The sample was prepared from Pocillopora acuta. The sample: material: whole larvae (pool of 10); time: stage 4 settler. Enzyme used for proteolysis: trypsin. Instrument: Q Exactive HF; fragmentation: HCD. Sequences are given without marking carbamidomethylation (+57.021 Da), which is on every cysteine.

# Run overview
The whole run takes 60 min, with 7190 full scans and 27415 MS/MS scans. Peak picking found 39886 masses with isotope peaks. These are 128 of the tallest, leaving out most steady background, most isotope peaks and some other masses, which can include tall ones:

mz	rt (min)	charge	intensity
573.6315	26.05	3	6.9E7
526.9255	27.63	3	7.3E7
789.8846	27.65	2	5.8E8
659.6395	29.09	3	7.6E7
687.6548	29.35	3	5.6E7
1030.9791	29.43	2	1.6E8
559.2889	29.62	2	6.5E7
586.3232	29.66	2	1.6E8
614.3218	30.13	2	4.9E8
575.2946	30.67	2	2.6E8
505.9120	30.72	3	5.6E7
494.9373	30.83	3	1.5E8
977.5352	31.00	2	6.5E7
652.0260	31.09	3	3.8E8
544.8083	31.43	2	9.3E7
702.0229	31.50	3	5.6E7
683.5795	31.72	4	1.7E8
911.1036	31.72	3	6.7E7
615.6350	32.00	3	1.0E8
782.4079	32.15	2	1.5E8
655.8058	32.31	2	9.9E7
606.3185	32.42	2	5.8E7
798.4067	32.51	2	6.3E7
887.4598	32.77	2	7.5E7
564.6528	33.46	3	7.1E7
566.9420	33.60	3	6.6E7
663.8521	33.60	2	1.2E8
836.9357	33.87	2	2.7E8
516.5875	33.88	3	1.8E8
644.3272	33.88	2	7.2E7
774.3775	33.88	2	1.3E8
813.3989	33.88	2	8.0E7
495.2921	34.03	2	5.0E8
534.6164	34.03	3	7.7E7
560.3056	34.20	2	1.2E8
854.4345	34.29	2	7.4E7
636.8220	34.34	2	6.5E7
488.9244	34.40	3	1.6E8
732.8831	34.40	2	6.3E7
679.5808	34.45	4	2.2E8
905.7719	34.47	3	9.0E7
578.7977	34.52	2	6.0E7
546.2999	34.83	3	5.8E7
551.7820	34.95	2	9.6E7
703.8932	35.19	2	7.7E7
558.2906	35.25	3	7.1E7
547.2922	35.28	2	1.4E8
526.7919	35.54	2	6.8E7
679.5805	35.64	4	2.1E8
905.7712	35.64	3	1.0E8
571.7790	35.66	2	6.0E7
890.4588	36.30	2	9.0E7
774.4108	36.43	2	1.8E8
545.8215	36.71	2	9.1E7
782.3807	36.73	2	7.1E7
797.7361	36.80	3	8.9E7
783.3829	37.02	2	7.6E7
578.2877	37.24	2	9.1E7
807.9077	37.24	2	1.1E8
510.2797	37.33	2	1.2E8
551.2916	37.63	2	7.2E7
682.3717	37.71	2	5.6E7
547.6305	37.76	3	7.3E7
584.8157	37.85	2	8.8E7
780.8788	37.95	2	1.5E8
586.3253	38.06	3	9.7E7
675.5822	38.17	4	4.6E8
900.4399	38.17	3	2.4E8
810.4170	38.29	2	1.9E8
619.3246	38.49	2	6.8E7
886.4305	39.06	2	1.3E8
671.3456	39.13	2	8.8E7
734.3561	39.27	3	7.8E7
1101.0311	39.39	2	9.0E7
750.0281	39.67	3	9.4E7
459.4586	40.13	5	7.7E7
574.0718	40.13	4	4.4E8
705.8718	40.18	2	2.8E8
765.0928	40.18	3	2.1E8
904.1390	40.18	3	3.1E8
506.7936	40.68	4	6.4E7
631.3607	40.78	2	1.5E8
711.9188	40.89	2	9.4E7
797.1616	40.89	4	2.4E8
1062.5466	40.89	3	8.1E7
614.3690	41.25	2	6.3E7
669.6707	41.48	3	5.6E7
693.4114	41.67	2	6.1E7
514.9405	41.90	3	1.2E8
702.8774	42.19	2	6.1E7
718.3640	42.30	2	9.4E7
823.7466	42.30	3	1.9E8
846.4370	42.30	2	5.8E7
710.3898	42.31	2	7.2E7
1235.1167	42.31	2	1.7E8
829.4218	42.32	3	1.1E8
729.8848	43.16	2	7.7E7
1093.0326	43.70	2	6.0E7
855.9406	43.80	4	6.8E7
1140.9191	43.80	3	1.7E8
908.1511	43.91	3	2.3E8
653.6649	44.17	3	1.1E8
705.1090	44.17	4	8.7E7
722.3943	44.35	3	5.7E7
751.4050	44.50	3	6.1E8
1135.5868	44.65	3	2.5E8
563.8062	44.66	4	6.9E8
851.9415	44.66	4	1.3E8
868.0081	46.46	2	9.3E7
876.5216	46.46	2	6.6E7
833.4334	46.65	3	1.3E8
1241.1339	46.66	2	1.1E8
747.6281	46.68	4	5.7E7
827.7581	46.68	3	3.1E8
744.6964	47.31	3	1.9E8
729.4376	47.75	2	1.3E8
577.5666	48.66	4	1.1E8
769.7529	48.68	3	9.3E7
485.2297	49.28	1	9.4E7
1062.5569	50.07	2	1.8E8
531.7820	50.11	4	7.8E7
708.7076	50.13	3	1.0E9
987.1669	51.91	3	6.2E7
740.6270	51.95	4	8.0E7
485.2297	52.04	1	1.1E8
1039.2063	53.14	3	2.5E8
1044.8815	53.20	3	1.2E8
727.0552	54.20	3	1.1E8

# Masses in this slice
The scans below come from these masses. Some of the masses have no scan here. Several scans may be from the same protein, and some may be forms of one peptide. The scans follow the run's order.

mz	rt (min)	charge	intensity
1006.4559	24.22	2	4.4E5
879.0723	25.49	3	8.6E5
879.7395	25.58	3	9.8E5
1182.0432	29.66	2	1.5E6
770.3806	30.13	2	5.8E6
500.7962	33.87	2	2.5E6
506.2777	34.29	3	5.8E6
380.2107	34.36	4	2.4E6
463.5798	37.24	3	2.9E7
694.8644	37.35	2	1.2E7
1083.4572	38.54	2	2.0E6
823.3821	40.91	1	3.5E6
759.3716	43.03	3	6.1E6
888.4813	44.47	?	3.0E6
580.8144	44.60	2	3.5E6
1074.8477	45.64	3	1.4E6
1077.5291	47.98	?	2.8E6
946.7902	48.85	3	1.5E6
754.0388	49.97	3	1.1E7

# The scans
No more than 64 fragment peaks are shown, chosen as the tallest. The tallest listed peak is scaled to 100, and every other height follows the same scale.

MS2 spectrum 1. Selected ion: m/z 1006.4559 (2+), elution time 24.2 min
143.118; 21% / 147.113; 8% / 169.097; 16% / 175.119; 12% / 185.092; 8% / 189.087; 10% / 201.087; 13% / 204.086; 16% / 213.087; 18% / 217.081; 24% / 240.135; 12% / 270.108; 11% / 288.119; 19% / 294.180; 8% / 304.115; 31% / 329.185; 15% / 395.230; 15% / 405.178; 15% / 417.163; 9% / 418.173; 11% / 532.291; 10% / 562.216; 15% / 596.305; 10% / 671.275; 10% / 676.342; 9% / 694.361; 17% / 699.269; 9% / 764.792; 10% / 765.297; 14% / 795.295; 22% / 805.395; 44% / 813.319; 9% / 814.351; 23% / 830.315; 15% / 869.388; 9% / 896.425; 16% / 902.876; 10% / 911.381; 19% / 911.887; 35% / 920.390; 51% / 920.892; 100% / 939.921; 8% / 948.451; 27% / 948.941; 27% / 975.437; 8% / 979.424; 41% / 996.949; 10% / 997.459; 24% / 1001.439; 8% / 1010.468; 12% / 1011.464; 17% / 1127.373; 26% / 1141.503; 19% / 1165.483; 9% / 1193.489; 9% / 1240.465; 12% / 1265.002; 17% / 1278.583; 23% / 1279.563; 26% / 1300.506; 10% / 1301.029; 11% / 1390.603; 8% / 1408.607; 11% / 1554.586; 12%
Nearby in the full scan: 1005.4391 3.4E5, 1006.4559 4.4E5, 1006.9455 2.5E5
Identified fragments: 147.11 y1 +K, 294.18 y2 +F, 395.23 y3 +T, 532.29 y4 +H, 676.34 y6 +GS, 896.43 y8 +GY, 1010.47 y9 +N, 1141.50 y10 +M, 1278.58 y11 +H, 814.35 y14²⁺ +GYQ(deam), 920.39 y16²⁺ +PD, 869.39 b8, 1390.60 y12-NH3, 911.38 y16-H2O²⁺, 911.89 y16-NH3²⁺, 143.12 a2, 270.11 internal-PDG, 562.22 internal-PDGYQ(deam), 699.27 internal-PDGYQ(deam)H, 920.89 y16²⁺ M+1, 1011.46 y9 M+1
Matches:
  GIPDGYQ(deam)HMNGYGSHTFK at M+2 (0.70)
  GIPDGYQHMN(deam)GYGSHTFK at M+2 (0.15)
Source protein: Catalase (pdam_00001889, A0A3M6TQ41, Pocillopora damicornis)

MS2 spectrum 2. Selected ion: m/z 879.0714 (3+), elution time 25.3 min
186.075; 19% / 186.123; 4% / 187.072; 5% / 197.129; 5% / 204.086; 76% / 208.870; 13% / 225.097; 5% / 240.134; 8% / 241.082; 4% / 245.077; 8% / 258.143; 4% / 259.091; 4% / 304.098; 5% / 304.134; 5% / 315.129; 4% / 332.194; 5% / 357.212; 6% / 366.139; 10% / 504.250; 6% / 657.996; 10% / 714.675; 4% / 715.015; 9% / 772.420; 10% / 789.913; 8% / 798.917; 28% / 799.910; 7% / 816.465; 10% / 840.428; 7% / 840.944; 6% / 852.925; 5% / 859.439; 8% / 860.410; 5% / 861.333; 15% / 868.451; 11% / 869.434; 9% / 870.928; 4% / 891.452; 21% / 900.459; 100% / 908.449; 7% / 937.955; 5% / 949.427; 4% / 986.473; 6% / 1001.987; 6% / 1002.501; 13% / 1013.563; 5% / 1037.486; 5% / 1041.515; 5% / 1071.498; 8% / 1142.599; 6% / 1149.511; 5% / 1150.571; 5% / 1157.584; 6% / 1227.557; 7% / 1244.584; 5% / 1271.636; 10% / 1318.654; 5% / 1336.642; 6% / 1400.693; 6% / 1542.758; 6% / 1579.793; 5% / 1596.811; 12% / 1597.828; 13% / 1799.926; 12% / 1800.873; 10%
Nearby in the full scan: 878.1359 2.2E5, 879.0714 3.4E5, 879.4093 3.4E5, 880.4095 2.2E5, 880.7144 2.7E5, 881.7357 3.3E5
Identified fragments: 258.14 b2 +EK, 357.21 b3 +V, 504.25 b4 +M(ox), 908.45 b7 +YQI, 1037.49 b8 +E, 1150.57 b9 +L, 240.13 b2-H2O, 1318.65 b11-H2O, 186.08 HexNAc-H2O oxonium, 204.09 HexNAc oxonium, 366.14 HexHexNAc oxonium, 798.92 Y0²⁺, 900.46 Y1²⁺, 1001.99 Y2²⁺, 1596.81 Y0, 1799.93 Y1, 1597.83 Y0 M+1
Matches:
  EKVM(ox)YQIELSVNK carrying about 1038 Da of N-glycan of unsettled composition (0.90)
Source protein: Uncharacterized protein (PMEA_00019196, A0AAU9X8E0, Pocillopora meandrina)

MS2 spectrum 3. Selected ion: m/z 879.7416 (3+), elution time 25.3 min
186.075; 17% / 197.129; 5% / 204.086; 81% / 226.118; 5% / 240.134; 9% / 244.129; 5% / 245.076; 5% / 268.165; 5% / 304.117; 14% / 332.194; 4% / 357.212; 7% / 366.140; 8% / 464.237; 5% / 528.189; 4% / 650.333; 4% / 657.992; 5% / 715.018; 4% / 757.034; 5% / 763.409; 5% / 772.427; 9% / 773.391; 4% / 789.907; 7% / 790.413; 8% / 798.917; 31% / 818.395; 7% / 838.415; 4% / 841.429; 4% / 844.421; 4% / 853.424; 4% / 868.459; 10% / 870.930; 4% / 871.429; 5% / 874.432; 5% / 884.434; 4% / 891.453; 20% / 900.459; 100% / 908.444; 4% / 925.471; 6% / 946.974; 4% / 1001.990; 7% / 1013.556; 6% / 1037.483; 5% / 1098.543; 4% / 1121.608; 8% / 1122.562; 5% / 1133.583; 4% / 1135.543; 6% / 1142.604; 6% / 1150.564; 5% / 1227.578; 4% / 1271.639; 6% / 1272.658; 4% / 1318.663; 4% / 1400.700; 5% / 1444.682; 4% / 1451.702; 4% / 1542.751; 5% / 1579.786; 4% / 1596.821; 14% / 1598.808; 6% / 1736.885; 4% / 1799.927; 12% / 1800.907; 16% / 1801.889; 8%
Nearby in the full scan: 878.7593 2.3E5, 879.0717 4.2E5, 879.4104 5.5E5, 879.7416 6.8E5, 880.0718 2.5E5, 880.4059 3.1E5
Identified fragments: 357.21 b3 +EKV, 908.44 b7, 1037.48 b8 +E, 1150.56 b9 +L, 244.13 y2-NH3, 240.13 b2-H2O, 1318.66 b11-H2O, 186.08 HexNAc-H2O oxonium, 204.09 HexNAc oxonium, 366.14 HexHexNAc oxonium, 528.19 Hex2HexNAc oxonium, 798.92 Y0²⁺, 900.46 Y1²⁺, 1001.99 Y2²⁺, 1596.82 Y0, 1799.93 Y1
Matches:
  EKVM(ox)YQIELSVNK, glycosylated (about 1038 Da of glycan, composition uncertain), taking the precursor as the M+2 isotope peak (0.90)
Source protein: Uncharacterized protein (PMEA_00019196, A0AAU9X8E0, Pocillopora meandrina)

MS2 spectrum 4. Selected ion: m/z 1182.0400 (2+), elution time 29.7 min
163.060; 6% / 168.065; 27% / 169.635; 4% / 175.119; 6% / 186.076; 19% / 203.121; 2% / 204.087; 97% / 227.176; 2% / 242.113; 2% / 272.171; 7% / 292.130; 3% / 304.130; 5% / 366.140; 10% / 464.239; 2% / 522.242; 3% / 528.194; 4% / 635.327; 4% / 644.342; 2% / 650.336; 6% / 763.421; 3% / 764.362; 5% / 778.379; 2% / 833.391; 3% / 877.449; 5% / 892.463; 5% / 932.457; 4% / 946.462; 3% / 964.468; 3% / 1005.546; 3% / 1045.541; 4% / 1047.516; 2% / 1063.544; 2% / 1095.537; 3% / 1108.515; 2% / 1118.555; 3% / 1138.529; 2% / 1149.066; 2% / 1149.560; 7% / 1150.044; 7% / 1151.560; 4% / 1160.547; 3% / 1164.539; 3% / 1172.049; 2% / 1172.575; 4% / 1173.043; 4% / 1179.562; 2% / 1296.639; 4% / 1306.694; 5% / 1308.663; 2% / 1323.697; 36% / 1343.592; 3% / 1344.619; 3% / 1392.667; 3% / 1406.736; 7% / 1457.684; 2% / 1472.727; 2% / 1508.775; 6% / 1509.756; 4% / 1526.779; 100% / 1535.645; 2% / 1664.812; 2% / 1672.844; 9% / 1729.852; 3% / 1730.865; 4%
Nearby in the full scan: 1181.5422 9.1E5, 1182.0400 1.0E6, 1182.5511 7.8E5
Identified fragments: 522.24 b4, 635.33 b5 +I, 764.36 b6 +E, 877.45 b7 +L, 964.47 b8 +S, 1063.54 b9 +V, 946.46 b8-H2O, 1045.54 b9-H2O, 1160.55 b10-NH3, 203.12 a2, 168.07 HexNAc-2H2O oxonium, 186.08 HexNAc-H2O oxonium, 204.09 HexNAc oxonium, 366.14 HexHexNAc oxonium, 528.19 Hex2HexNAc oxonium, 1108.52 Y5²⁺, 1323.70 Y0, 1526.78 Y1, 1672.84 Y1+Fuc, 1729.85 Y2, 292.13 internal-YQ, 1730.87 Y2 M+1
Matches:
  VMYQIELSVN(HexNAc2Hex3Fuc1)K at M+1 (0.90)
Source protein: Uncharacterized protein (PMEA_00019196, A0AAU9X8E0, Pocillopora meandrina)

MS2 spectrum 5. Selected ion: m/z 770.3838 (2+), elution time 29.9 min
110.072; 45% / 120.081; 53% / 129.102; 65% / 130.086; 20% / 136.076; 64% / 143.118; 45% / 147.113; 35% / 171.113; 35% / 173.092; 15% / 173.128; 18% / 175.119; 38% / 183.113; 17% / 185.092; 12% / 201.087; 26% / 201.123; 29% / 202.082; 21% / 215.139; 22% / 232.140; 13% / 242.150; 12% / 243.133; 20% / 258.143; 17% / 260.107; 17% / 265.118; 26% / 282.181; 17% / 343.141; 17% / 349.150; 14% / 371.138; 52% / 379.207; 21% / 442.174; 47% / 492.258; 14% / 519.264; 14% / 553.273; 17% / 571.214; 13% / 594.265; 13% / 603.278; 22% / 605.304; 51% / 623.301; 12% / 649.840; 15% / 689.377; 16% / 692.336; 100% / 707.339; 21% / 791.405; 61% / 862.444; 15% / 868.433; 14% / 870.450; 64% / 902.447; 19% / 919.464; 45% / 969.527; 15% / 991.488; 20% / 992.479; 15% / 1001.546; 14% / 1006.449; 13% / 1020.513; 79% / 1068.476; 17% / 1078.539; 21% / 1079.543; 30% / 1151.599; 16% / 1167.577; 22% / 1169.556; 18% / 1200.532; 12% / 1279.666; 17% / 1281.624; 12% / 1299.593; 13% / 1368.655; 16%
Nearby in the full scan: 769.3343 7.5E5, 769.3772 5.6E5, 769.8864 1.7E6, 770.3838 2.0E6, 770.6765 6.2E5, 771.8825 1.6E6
Identified fragments: 175.12 y1 +R, 232.14 y2 +G, 379.21 y3 +F, 605.30 y5 +PE, 692.34 y6 +S, 791.41 y7 +V, 919.46 y8 +Q, 1020.51 y9 +T, 1167.58 y10 +F, 1281.62 y11 +N, 1368.66 y12 +S, 171.11 b2 +AV, 258.14 b3 +S, 603.28 b6-NH3, 143.12 a2, 349.15 internal-SNF, 120.08 imm F
Matches:
  AVSNFTQVSPEFGR at M+1 (0.99)
Source protein: Catalase (pdam_00001889, A0A3M6TQ41, Pocillopora damicornis)

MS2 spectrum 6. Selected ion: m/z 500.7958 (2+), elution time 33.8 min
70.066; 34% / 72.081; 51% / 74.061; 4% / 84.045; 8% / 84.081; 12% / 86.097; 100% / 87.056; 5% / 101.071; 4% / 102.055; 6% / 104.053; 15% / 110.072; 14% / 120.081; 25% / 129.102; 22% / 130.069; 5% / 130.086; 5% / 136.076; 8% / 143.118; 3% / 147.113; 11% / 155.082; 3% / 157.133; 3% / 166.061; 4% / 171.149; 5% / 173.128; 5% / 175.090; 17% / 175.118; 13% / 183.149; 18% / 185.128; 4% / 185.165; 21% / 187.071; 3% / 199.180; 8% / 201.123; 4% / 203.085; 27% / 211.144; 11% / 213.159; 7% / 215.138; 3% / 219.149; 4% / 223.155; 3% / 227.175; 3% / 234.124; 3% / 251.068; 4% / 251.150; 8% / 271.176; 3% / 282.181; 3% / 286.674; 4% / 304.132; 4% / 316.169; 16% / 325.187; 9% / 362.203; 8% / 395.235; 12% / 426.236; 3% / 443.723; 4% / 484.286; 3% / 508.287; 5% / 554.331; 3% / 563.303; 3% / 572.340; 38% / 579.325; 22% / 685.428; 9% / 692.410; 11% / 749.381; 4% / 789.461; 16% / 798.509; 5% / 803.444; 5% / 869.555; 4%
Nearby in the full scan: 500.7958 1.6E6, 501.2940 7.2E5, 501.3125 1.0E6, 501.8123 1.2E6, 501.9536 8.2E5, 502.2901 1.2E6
Identified fragments: 147.11 y1 +K, 362.20 y3 +NT, 572.34 y5 +PI, 286.67 y5²⁺, 685.43 y6 +L, 798.51 y7 +L, 203.09 b2 +MA, 316.17 b3 +L, 129.10 y1-H2O, 130.09 y1-NH3, 554.33 y5-H2O, 175.09 a2, 157.13 internal-AL-CO, 183.15 internal-LP-CO, 185.13 internal-AL, 199.18 internal-LL-CO, 211.14 internal-LP, 227.18 internal-LL, 325.19 internal-PIN, 426.24 internal-PINT, 70.07 imm P, 74.06 imm T, 84.08 imm K-NH3, 86.10 imm L/I, 87.06 imm N, 104.05 imm M
Matches:
  MALLPINTK (0.99)
Source protein: Actin-related protein 2/3 complex subunit 3 (pdam_00018873, A0A3M6TSA8, Pocillopora damicornis)

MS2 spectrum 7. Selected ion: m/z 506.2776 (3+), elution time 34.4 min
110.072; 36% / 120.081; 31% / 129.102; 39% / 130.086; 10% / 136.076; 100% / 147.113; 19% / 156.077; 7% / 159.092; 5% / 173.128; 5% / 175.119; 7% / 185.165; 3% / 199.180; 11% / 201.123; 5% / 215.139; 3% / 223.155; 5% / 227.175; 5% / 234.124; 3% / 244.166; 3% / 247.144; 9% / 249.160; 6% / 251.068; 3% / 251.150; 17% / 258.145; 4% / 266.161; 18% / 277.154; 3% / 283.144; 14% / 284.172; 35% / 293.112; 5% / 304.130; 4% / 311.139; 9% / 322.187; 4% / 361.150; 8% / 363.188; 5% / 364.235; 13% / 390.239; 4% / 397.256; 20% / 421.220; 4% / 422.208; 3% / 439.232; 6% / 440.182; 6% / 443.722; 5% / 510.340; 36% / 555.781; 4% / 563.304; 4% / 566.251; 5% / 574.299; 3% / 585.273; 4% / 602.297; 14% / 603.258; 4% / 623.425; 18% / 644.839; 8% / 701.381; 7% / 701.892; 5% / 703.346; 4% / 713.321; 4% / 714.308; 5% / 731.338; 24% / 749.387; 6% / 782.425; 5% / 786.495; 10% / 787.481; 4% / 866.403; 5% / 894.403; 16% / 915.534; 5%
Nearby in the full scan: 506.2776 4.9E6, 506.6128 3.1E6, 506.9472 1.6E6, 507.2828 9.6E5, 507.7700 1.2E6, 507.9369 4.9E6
Identified fragments: 147.11 y1 +K, 284.17 y2 +H, 397.26 y3 +L, 510.34 y4 +L, 623.43 y5 +I, 915.53 y7 +EY, 439.23 b3 +KYF, 602.30 b4 +Y, 731.34 b5 +E, 894.40 b6 +Y, 129.10 y1-H2O, 130.09 y1-NH3, 266.16 y2-H2O, 421.22 b3-H2O, 422.21 b3-NH3, 585.27 b4-NH3, 714.31 b5-NH3, 574.30 a4, 703.35 a5, 866.40 a6, 199.18 internal-IL-CO, 223.16 internal-LH-CO, 227.18 internal-IL, 249.16 internal-YI-CO, 251.15 internal-LH, 277.15 internal-YI, 283.14 internal-YF-CO, 293.11 internal-YE, 311.14 internal-YF, 364.24 internal-LLH, 390.24 internal-YIL, 440.18 internal-FYE, 110.07 imm H, 120.08 imm F, 136.08 imm Y
Matches:
  KYFYEYILLHK (0.99)
Source protein: Uncharacterized protein (PMEA_00019196, A0AAU9X8E0, Pocillopora meandrina)

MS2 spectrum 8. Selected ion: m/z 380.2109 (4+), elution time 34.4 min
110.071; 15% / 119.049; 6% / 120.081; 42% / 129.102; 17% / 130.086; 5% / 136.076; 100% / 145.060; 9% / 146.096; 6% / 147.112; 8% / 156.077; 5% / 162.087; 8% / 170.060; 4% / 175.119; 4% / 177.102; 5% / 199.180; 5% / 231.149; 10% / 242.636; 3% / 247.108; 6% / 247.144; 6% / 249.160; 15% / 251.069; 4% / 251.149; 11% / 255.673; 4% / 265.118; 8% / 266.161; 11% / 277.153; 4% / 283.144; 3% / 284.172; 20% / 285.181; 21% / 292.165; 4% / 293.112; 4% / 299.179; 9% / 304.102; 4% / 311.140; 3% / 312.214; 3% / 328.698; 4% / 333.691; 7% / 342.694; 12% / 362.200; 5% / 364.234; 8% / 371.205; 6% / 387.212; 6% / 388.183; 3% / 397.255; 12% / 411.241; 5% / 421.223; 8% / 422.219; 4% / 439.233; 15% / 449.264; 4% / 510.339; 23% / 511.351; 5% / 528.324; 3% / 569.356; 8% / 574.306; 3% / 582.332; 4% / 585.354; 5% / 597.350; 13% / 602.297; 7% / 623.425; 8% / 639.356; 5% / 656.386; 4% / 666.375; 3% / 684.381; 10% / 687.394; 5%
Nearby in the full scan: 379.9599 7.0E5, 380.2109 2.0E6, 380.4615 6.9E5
Identified fragments: 147.11 y1 +K, 284.17 y2 +H, 397.26 y3 +L, 510.34 y4 +L, 255.67 y4²⁺, 623.43 y5 +I, 312.21 y5²⁺, 292.17 b2 +KY, 439.23 b3 +F, 602.30 b4 +Y, 129.10 y1-H2O, 130.09 y1-NH3, 266.16 y2-H2O, 449.26 y7-H2O²⁺, 421.22 b3-H2O, 411.24 a3, 249.16 internal-YI-CO, 251.15 internal-LH, 265.12 internal-YE-CO, 277.15 internal-YI, 283.14 internal-YF-CO, 293.11 internal-YE, 311.14 internal-YF, 364.23 internal-LLH, 110.07 imm H, 120.08 imm F, 136.08 imm Y
Matches:
  KYFYEYILLHK at M+1 (0.99)
Source protein: Uncharacterized protein (PMEA_00019196, A0AAU9X8E0, Pocillopora meandrina)

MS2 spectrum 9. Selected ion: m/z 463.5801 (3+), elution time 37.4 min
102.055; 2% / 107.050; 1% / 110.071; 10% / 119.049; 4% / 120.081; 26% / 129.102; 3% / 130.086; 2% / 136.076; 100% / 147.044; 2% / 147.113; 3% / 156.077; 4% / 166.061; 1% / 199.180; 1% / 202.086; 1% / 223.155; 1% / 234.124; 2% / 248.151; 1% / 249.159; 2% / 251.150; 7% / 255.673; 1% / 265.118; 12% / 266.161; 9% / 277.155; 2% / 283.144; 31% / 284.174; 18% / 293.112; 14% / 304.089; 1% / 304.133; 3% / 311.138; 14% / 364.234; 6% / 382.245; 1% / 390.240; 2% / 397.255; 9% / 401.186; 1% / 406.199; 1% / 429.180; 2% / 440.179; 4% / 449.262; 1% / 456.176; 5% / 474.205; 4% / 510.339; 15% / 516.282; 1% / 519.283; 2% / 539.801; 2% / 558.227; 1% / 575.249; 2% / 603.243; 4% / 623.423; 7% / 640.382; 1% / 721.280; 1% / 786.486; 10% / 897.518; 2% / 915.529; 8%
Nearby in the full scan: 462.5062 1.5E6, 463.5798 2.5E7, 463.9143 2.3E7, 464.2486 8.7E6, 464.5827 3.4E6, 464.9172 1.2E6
Against scan 7, this peptide measures about 128.09 Da lighter. Shared peaks include that scan's y1, y2, y3, y4, y5 and y7. Shifted by that mass: that scan's b3 to 311.14 (b2 here), b4 to 474.21 (b3 here), b5 to 603.24 (b4 here).
Identified fragments: 147.11 y1 +K, 284.17 y2 +H, 397.26 y3 +L, 510.34 y4 +L, 255.67 y4²⁺, 623.42 y5 +I, 786.49 y6 +Y, 915.53 y7 +E, 539.80 y8²⁺ +Y, 311.14 b2 +YF, 474.21 b3 +Y, 603.24 b4 +E, 129.10 y1-H2O, 130.09 y1-NH3, 266.16 y2-H2O, 897.52 y7-H2O, 449.26 y7-H2O²⁺, 283.14 a2, 575.25 a4, 223.16 internal-LH-CO, 249.16 internal-YI-CO, 251.15 internal-LH, 265.12 internal-YE-CO, 277.16 internal-YI, 293.11 internal-YE, 364.23 internal-LLH, 390.24 internal-YIL, 406.20 internal-EYI, 440.18 internal-FYE, 456.18 internal-YEY, 519.28 internal-EYIL, 102.06 imm E, 110.07 imm H, 120.08 imm F, 136.08 imm Y
Matches:
  YFYEYILLHK (0.99)
Source protein: Uncharacterized protein (PMEA_00019196, A0AAU9X8E0, Pocillopora meandrina)

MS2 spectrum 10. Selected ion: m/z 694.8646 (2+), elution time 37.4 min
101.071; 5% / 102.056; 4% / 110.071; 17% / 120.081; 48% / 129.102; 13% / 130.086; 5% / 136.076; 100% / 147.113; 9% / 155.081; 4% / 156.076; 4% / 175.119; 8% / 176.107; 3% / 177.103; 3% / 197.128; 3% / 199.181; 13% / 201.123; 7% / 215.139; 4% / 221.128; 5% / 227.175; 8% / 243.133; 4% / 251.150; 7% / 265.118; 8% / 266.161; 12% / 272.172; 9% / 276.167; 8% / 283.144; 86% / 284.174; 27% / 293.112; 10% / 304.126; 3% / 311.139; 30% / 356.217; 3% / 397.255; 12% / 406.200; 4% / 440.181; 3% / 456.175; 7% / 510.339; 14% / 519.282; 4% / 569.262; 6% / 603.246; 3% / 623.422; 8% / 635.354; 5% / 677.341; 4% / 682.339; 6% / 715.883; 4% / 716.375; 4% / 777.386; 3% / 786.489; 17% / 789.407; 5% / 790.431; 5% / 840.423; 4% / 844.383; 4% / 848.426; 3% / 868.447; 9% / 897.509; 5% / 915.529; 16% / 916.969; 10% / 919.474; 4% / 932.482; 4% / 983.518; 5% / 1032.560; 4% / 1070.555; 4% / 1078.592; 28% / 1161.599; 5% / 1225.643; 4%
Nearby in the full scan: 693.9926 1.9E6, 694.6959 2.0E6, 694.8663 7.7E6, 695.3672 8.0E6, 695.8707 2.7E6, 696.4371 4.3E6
The same neutral mass as scan 9, at another charge and at about the same time. The peaks in common include scan 9's b4, y1, y2, y3, y4, y5, y6 and y7.
Identified fragments: 147.11 y1 +K, 284.17 y2 +H, 397.26 y3 +L, 510.34 y4 +L, 623.42 y5 +I, 786.49 y6 +Y, 915.53 y7 +E, 1078.59 y8 +Y, 311.14 b2 +YF, 603.25 b4 +YE, 129.10 y1-H2O, 130.09 y1-NH3, 266.16 y2-H2O, 283.14 a2, 199.18 internal-IL-CO, 227.18 internal-IL, 251.15 internal-LH, 265.12 internal-YE-CO, 293.11 internal-YE, 406.20 internal-EYI, 440.18 internal-FYE, 456.18 internal-YEY, 519.28 internal-EYIL, 569.26 internal-YEYI, 102.06 imm E, 110.07 imm H, 120.08 imm F, 136.08 imm Y
Matches:
  YFYEYILLHK (0.99)
Source protein: Uncharacterized protein (PMEA_00019196, A0AAU9X8E0, Pocillopora meandrina)

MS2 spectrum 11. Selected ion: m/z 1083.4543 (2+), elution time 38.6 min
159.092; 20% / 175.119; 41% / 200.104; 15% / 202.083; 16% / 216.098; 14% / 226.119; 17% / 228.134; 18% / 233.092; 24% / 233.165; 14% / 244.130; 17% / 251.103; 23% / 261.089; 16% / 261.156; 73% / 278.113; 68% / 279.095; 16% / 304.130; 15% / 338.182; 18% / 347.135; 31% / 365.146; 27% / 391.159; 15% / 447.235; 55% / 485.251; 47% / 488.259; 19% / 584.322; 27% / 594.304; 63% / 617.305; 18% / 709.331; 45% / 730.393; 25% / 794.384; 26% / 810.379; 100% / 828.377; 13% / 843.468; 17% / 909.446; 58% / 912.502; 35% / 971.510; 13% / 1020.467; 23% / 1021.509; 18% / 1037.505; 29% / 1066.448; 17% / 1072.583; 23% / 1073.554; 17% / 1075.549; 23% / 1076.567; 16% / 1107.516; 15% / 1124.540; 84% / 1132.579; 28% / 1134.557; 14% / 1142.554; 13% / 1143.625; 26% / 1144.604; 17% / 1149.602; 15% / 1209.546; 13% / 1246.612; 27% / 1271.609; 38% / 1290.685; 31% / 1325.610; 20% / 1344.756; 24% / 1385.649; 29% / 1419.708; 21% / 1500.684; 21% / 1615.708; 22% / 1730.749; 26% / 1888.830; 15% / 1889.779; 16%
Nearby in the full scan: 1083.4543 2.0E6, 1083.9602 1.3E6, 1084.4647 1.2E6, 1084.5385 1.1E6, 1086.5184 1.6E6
Identified fragments: 261.16 y2 +NK, 447.24 y3 +W, 594.30 y4 +F, 709.33 y5 +D, 810.38 y6 +T, 909.45 y7 +V, 1037.51 y8 +Q, 1124.54 y9 +S, 1271.61 y10 +F, 1385.65 y11 +N, 1500.68 y12 +D, 1615.71 y13 +D, 278.11 b2 +YN, 365.15 b3 +S, 244.13 y2-NH3, 1107.52 y9-NH3, 261.09 b2-NH3, 347.14 b3-H2O, 202.08 internal-NS, 216.10 internal-SQ, 228.13 internal-QV, 159.09 imm W
Matches:
  YNSADDDNFSQVTDFWNK (0.99)
Source protein: Catalase (pdam_00001889, A0A3M6TQ41, Pocillopora damicornis)

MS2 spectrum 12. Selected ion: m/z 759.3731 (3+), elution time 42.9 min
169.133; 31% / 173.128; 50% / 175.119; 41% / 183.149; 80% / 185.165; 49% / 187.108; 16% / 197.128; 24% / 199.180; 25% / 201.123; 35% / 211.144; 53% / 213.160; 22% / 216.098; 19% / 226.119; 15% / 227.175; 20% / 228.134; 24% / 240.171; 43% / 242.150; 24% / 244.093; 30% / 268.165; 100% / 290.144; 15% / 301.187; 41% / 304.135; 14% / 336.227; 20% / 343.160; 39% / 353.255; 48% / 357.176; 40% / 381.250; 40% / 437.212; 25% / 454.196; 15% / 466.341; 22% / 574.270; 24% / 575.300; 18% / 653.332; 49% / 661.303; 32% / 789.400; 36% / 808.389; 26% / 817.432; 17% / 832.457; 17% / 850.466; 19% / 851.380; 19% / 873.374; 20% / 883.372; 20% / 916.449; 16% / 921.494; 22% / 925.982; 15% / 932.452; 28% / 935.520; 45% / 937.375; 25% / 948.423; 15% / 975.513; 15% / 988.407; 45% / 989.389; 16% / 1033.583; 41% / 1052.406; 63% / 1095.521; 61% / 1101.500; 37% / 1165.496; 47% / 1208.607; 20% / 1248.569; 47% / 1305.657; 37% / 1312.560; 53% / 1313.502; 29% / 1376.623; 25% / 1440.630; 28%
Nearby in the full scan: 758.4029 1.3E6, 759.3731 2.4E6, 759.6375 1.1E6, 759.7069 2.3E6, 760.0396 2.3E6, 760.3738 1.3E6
Identified fragments: 175.12 y1 +R, 290.14 y2 +D, 437.21 y3 +F, 574.27 y4 +H, 661.30 y5 +S, 937.38 y7 +EM(ox), 1052.41 y8 +D, 1165.50 y9 +L, 1312.56 y10 +F, 1440.63 y11 +Q, 948.42 y15²⁺, 268.17 b3 +GPI, 381.25 b4 +L, 988.41 y8-CH4SO, 1376.62 y11-CH4SO, 883.37 y14-NH3²⁺, 240.17 a3, 353.26 a4, 343.16 internal-QDV, 357.18 internal-LQD
Matches:
  GPILLQDVQFLDEM(ox)SHFDR (0.99)
Source protein: Catalase (pdam_00001889, A0A3M6TQ41, Pocillopora damicornis)

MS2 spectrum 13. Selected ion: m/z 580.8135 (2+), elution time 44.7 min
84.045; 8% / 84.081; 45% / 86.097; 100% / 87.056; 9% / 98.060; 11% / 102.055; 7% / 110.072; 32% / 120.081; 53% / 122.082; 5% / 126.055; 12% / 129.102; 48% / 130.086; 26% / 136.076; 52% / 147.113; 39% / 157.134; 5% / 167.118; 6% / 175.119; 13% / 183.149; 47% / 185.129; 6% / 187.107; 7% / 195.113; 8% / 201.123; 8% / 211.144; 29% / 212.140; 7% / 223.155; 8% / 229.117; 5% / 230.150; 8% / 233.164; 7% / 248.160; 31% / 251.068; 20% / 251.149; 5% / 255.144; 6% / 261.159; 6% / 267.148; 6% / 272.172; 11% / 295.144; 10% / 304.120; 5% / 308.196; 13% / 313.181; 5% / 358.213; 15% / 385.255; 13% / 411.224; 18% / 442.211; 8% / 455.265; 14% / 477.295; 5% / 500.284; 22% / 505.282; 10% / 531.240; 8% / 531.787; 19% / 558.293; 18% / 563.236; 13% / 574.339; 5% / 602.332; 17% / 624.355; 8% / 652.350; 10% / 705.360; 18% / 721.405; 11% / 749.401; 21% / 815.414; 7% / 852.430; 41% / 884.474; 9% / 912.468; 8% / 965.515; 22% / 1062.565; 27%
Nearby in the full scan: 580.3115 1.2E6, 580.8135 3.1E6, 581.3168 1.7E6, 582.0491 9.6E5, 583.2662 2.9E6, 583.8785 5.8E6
Identified fragments: -
Matches: not identified

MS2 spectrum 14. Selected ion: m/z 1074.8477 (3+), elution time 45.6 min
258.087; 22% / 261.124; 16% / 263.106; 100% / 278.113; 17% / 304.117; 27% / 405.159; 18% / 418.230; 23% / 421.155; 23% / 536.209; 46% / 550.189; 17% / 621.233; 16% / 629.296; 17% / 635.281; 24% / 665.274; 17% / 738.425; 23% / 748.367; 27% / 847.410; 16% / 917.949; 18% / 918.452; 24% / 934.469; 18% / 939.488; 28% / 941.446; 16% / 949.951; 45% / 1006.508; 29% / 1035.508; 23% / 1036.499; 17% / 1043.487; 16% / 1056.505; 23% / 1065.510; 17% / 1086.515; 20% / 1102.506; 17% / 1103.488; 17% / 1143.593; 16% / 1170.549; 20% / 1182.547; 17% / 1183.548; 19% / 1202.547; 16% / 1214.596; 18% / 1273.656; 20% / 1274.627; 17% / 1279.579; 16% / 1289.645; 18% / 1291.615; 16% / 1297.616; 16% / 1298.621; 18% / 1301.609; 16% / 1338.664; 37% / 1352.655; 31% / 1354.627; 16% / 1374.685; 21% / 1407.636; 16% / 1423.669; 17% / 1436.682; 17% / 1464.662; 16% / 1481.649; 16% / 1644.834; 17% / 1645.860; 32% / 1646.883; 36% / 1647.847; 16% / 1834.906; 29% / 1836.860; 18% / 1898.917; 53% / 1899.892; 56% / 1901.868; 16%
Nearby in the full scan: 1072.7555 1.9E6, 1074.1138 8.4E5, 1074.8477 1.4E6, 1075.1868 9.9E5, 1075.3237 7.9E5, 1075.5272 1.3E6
Identified fragments: 418.23 y4, 1338.66 y12, 1898.92 y18, 949.95 y18²⁺, 1006.51 y19²⁺ +I, 1834.91 y18-CH4SO, 917.95 y18-CH4SO²⁺, 941.45 y18-NH3²⁺, 629.30 b6-H2O, 918.45 y18-CH4SO²⁺ M+1
Matches:
  EMTTLAMANFVIPGDSGFPLNAM(ox)YSKPSSK at M+2 (0.30)
  EMTTLAMAN(deam)FVIPGDSGFPLNAM(ox)YSKPSSK at M+1 (0.25)
The extra dalton could be deamidation or an isotope peak.
Source protein: Actin-related protein 2/3 complex subunit 3 (pdam_00018873, A0A3M6TSA8, Pocillopora damicornis), if the peptide is right

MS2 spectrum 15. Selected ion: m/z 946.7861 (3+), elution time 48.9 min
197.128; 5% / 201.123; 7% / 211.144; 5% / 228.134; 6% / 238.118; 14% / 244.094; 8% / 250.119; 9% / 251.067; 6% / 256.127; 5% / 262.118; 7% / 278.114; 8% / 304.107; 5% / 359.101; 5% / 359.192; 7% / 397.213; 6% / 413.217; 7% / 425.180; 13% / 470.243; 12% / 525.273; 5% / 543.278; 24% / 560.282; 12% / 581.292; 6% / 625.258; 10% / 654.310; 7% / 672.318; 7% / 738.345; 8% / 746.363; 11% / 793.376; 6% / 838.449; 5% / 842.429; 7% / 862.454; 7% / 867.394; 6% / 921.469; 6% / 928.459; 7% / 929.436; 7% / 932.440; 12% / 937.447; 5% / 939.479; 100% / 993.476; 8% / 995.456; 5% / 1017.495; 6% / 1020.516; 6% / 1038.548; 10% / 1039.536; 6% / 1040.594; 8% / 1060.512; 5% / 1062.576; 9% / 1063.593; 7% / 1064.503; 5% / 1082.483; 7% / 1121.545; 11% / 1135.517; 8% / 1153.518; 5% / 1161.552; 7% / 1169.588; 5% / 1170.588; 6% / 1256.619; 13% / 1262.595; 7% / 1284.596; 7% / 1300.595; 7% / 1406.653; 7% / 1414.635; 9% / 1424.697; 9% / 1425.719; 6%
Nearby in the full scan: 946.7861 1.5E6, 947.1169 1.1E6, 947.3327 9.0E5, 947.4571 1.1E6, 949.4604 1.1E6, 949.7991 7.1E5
Identified fragments: 359.19 y3 +PDK, 543.28 y5 +PS, 672.32 y6 +E, 842.43 y8 +GI, 939.48 y9 +P, 470.24 y9²⁺, 1038.55 y10 +V, 1169.59 y11 +M, 1256.62 y12 +S, 1424.70 y14 +PA, 278.11 b2 +NY, 425.18 b3 +F, 625.26 b5 +AE, 738.35 b6 +I, 867.39 b7 +E, 995.46 b8 +Q, 1082.48 b9 +S, 1153.52 b10 +A, 1300.60 b11 +F, 1414.64 b12 +N, 525.27 y5-H2O, 654.31 y6-H2O, 921.47 y9-H2O, 1135.52 b10-H2O, 250.12 a2, 197.13 internal-VP, 238.12 internal-PAS-H2O, 256.13 internal-PAS, 262.12 internal-FN, 581.29 internal-PGIEPS, 1170.59 y11 M+1
Matches:
  NYFAEIEQSAFNPASMVPGIEPSPDK (0.90)
Source protein: a variant or close relative of Catalase (pdam_00001889, A0A3M6TQ41, Pocillopora damicornis)

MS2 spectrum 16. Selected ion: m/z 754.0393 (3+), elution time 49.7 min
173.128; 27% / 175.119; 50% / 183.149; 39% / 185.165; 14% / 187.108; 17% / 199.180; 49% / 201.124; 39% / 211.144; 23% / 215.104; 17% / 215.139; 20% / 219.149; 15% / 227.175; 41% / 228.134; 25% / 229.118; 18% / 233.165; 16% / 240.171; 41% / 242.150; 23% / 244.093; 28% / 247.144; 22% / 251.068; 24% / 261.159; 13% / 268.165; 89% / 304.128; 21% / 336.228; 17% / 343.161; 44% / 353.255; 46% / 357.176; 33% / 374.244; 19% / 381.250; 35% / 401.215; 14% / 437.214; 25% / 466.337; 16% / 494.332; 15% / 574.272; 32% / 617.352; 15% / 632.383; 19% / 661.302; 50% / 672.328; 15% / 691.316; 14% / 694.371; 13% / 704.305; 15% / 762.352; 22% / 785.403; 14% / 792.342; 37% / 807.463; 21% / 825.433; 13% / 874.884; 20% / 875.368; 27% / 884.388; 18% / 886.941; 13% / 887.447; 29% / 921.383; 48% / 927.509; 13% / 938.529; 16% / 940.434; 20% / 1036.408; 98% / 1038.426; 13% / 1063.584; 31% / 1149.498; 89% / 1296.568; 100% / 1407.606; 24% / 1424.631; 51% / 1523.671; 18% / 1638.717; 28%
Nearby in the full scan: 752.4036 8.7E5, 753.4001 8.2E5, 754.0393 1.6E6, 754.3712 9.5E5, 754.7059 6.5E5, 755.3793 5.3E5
Relative to scan 12, the neutral mass is about 16.00 Da lighter. Shared peaks include that scan's b3, b4, y1, y3, y4 and y5. Shifted by that mass: scan 12's y7 to 921.38, y8 to 1036.41, y9 to 1149.50, y10 to 1296.57, y11 to 1424.63.
Identified fragments: 175.12 y1 +R, 437.21 y3 +FD, 574.27 y4 +H, 661.30 y5 +S, 792.34 y6 +M, 921.38 y7 +E, 1036.41 y8 +D, 1149.50 y9 +L, 1296.57 y10 +F, 1424.63 y11 +Q, 1523.67 y12 +V, 762.35 y12²⁺, 1638.72 y13 +D, 940.43 y15²⁺ +LQ, 268.17 b3 +GPI, 381.25 b4 +L, 494.33 b5 +L, 1407.61 y11-NH3, 704.31 y11-NH3²⁺, 874.88 y14-H2O²⁺, 875.37 y14-NH3²⁺, 240.17 a3, 353.26 a4, 466.34 a5, 183.15 internal-PI-CO, 187.11 internal-DV-CO, 199.18 internal-IL-CO, 201.12 internal-LD-CO, 211.14 internal-PI, 215.10 internal-DV, 227.18 internal-IL, 228.13 internal-VQ, 229.12 internal-LD, 233.17 internal-FL-CO, 242.15 internal-LQ, 244.09 internal-QD, 261.16 internal-FL, 343.16 internal-QDV, 357.18 internal-LQD
Matches:
  GPILLQDVQFLDEMSHFDR (0.99)
Source protein: Catalase (pdam_00001889, A0A3M6TQ41, Pocillopora damicornis)

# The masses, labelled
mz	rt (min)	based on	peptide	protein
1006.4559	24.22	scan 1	GIPDGYQ(deam)HMNGYGSHTFK at M+2 (uncertain)	Catalase (A0A3M6TQ41)
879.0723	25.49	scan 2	EKVM(ox)YQIELSVNK with an N-glycan of about 1038 Da, composition not settled	Uncharacterized protein (A0AAU9X8E0)
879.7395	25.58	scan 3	EKVM(ox)YQIELSVNK carrying about 1038 Da of N-glycan of unsettled composition, taking the precursor as the M+2 isotope peak	Uncharacterized protein (A0AAU9X8E0)
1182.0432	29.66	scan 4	VMYQIELSVN(HexNAc2Hex3Fuc1)K at M+1	Uncharacterized protein (A0AAU9X8E0)
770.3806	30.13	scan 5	AVSNFTQVSPEFGR at M+1	Catalase (A0A3M6TQ41)
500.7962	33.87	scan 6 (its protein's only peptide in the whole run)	MALLPINTK	Actin-related protein 2/3 complex subunit 3 (A0A3M6TSA8) (rests on one peptide)
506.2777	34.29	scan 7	KYFYEYILLHK	Uncharacterized protein (A0AAU9X8E0)
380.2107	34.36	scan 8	KYFYEYILLHK at M+1	Uncharacterized protein (A0AAU9X8E0)
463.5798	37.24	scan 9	YFYEYILLHK	Uncharacterized protein (A0AAU9X8E0)
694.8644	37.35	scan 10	YFYEYILLHK	Uncharacterized protein (A0AAU9X8E0)
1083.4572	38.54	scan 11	YNSADDDNFSQVTDFWNK	Catalase (A0A3M6TQ41)
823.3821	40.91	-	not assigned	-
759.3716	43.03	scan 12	GPILLQDVQFLDEM(ox)SHFDR	Catalase (A0A3M6TQ41)
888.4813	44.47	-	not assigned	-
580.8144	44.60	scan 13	not assigned	-
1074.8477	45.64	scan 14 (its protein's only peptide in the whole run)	EMTTLAMANFVIPGDSGFPLNAM(ox)YSKPSSK at M+2 (only a guess)	Actin-related protein 2/3 complex subunit 3 (A0A3M6TSA8), if the peptide is right (rests on one peptide)
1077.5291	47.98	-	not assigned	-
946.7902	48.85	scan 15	NYFAEIEQSAFNPASMVPGIEPSPDK	a variant or close relative of Catalase (A0A3M6TQ41)
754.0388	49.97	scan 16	GPILLQDVQFLDEMSHFDR	Catalase (A0A3M6TQ41)

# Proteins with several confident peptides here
- Scans 1, 5, 11, 12, 15 and 16: 5 peptides of Catalase (pdam_00001889, A0A3M6TQ41, Pocillopora damicornis) or of its close relatives.
- Scans 2, 3, 4, 7, 8, 9 and 10: 4 peptides of Uncharacterized protein (PMEA_00019196, A0AAU9X8E0, Pocillopora meandrina). These scans cover residues 70-93 of its 194 residues.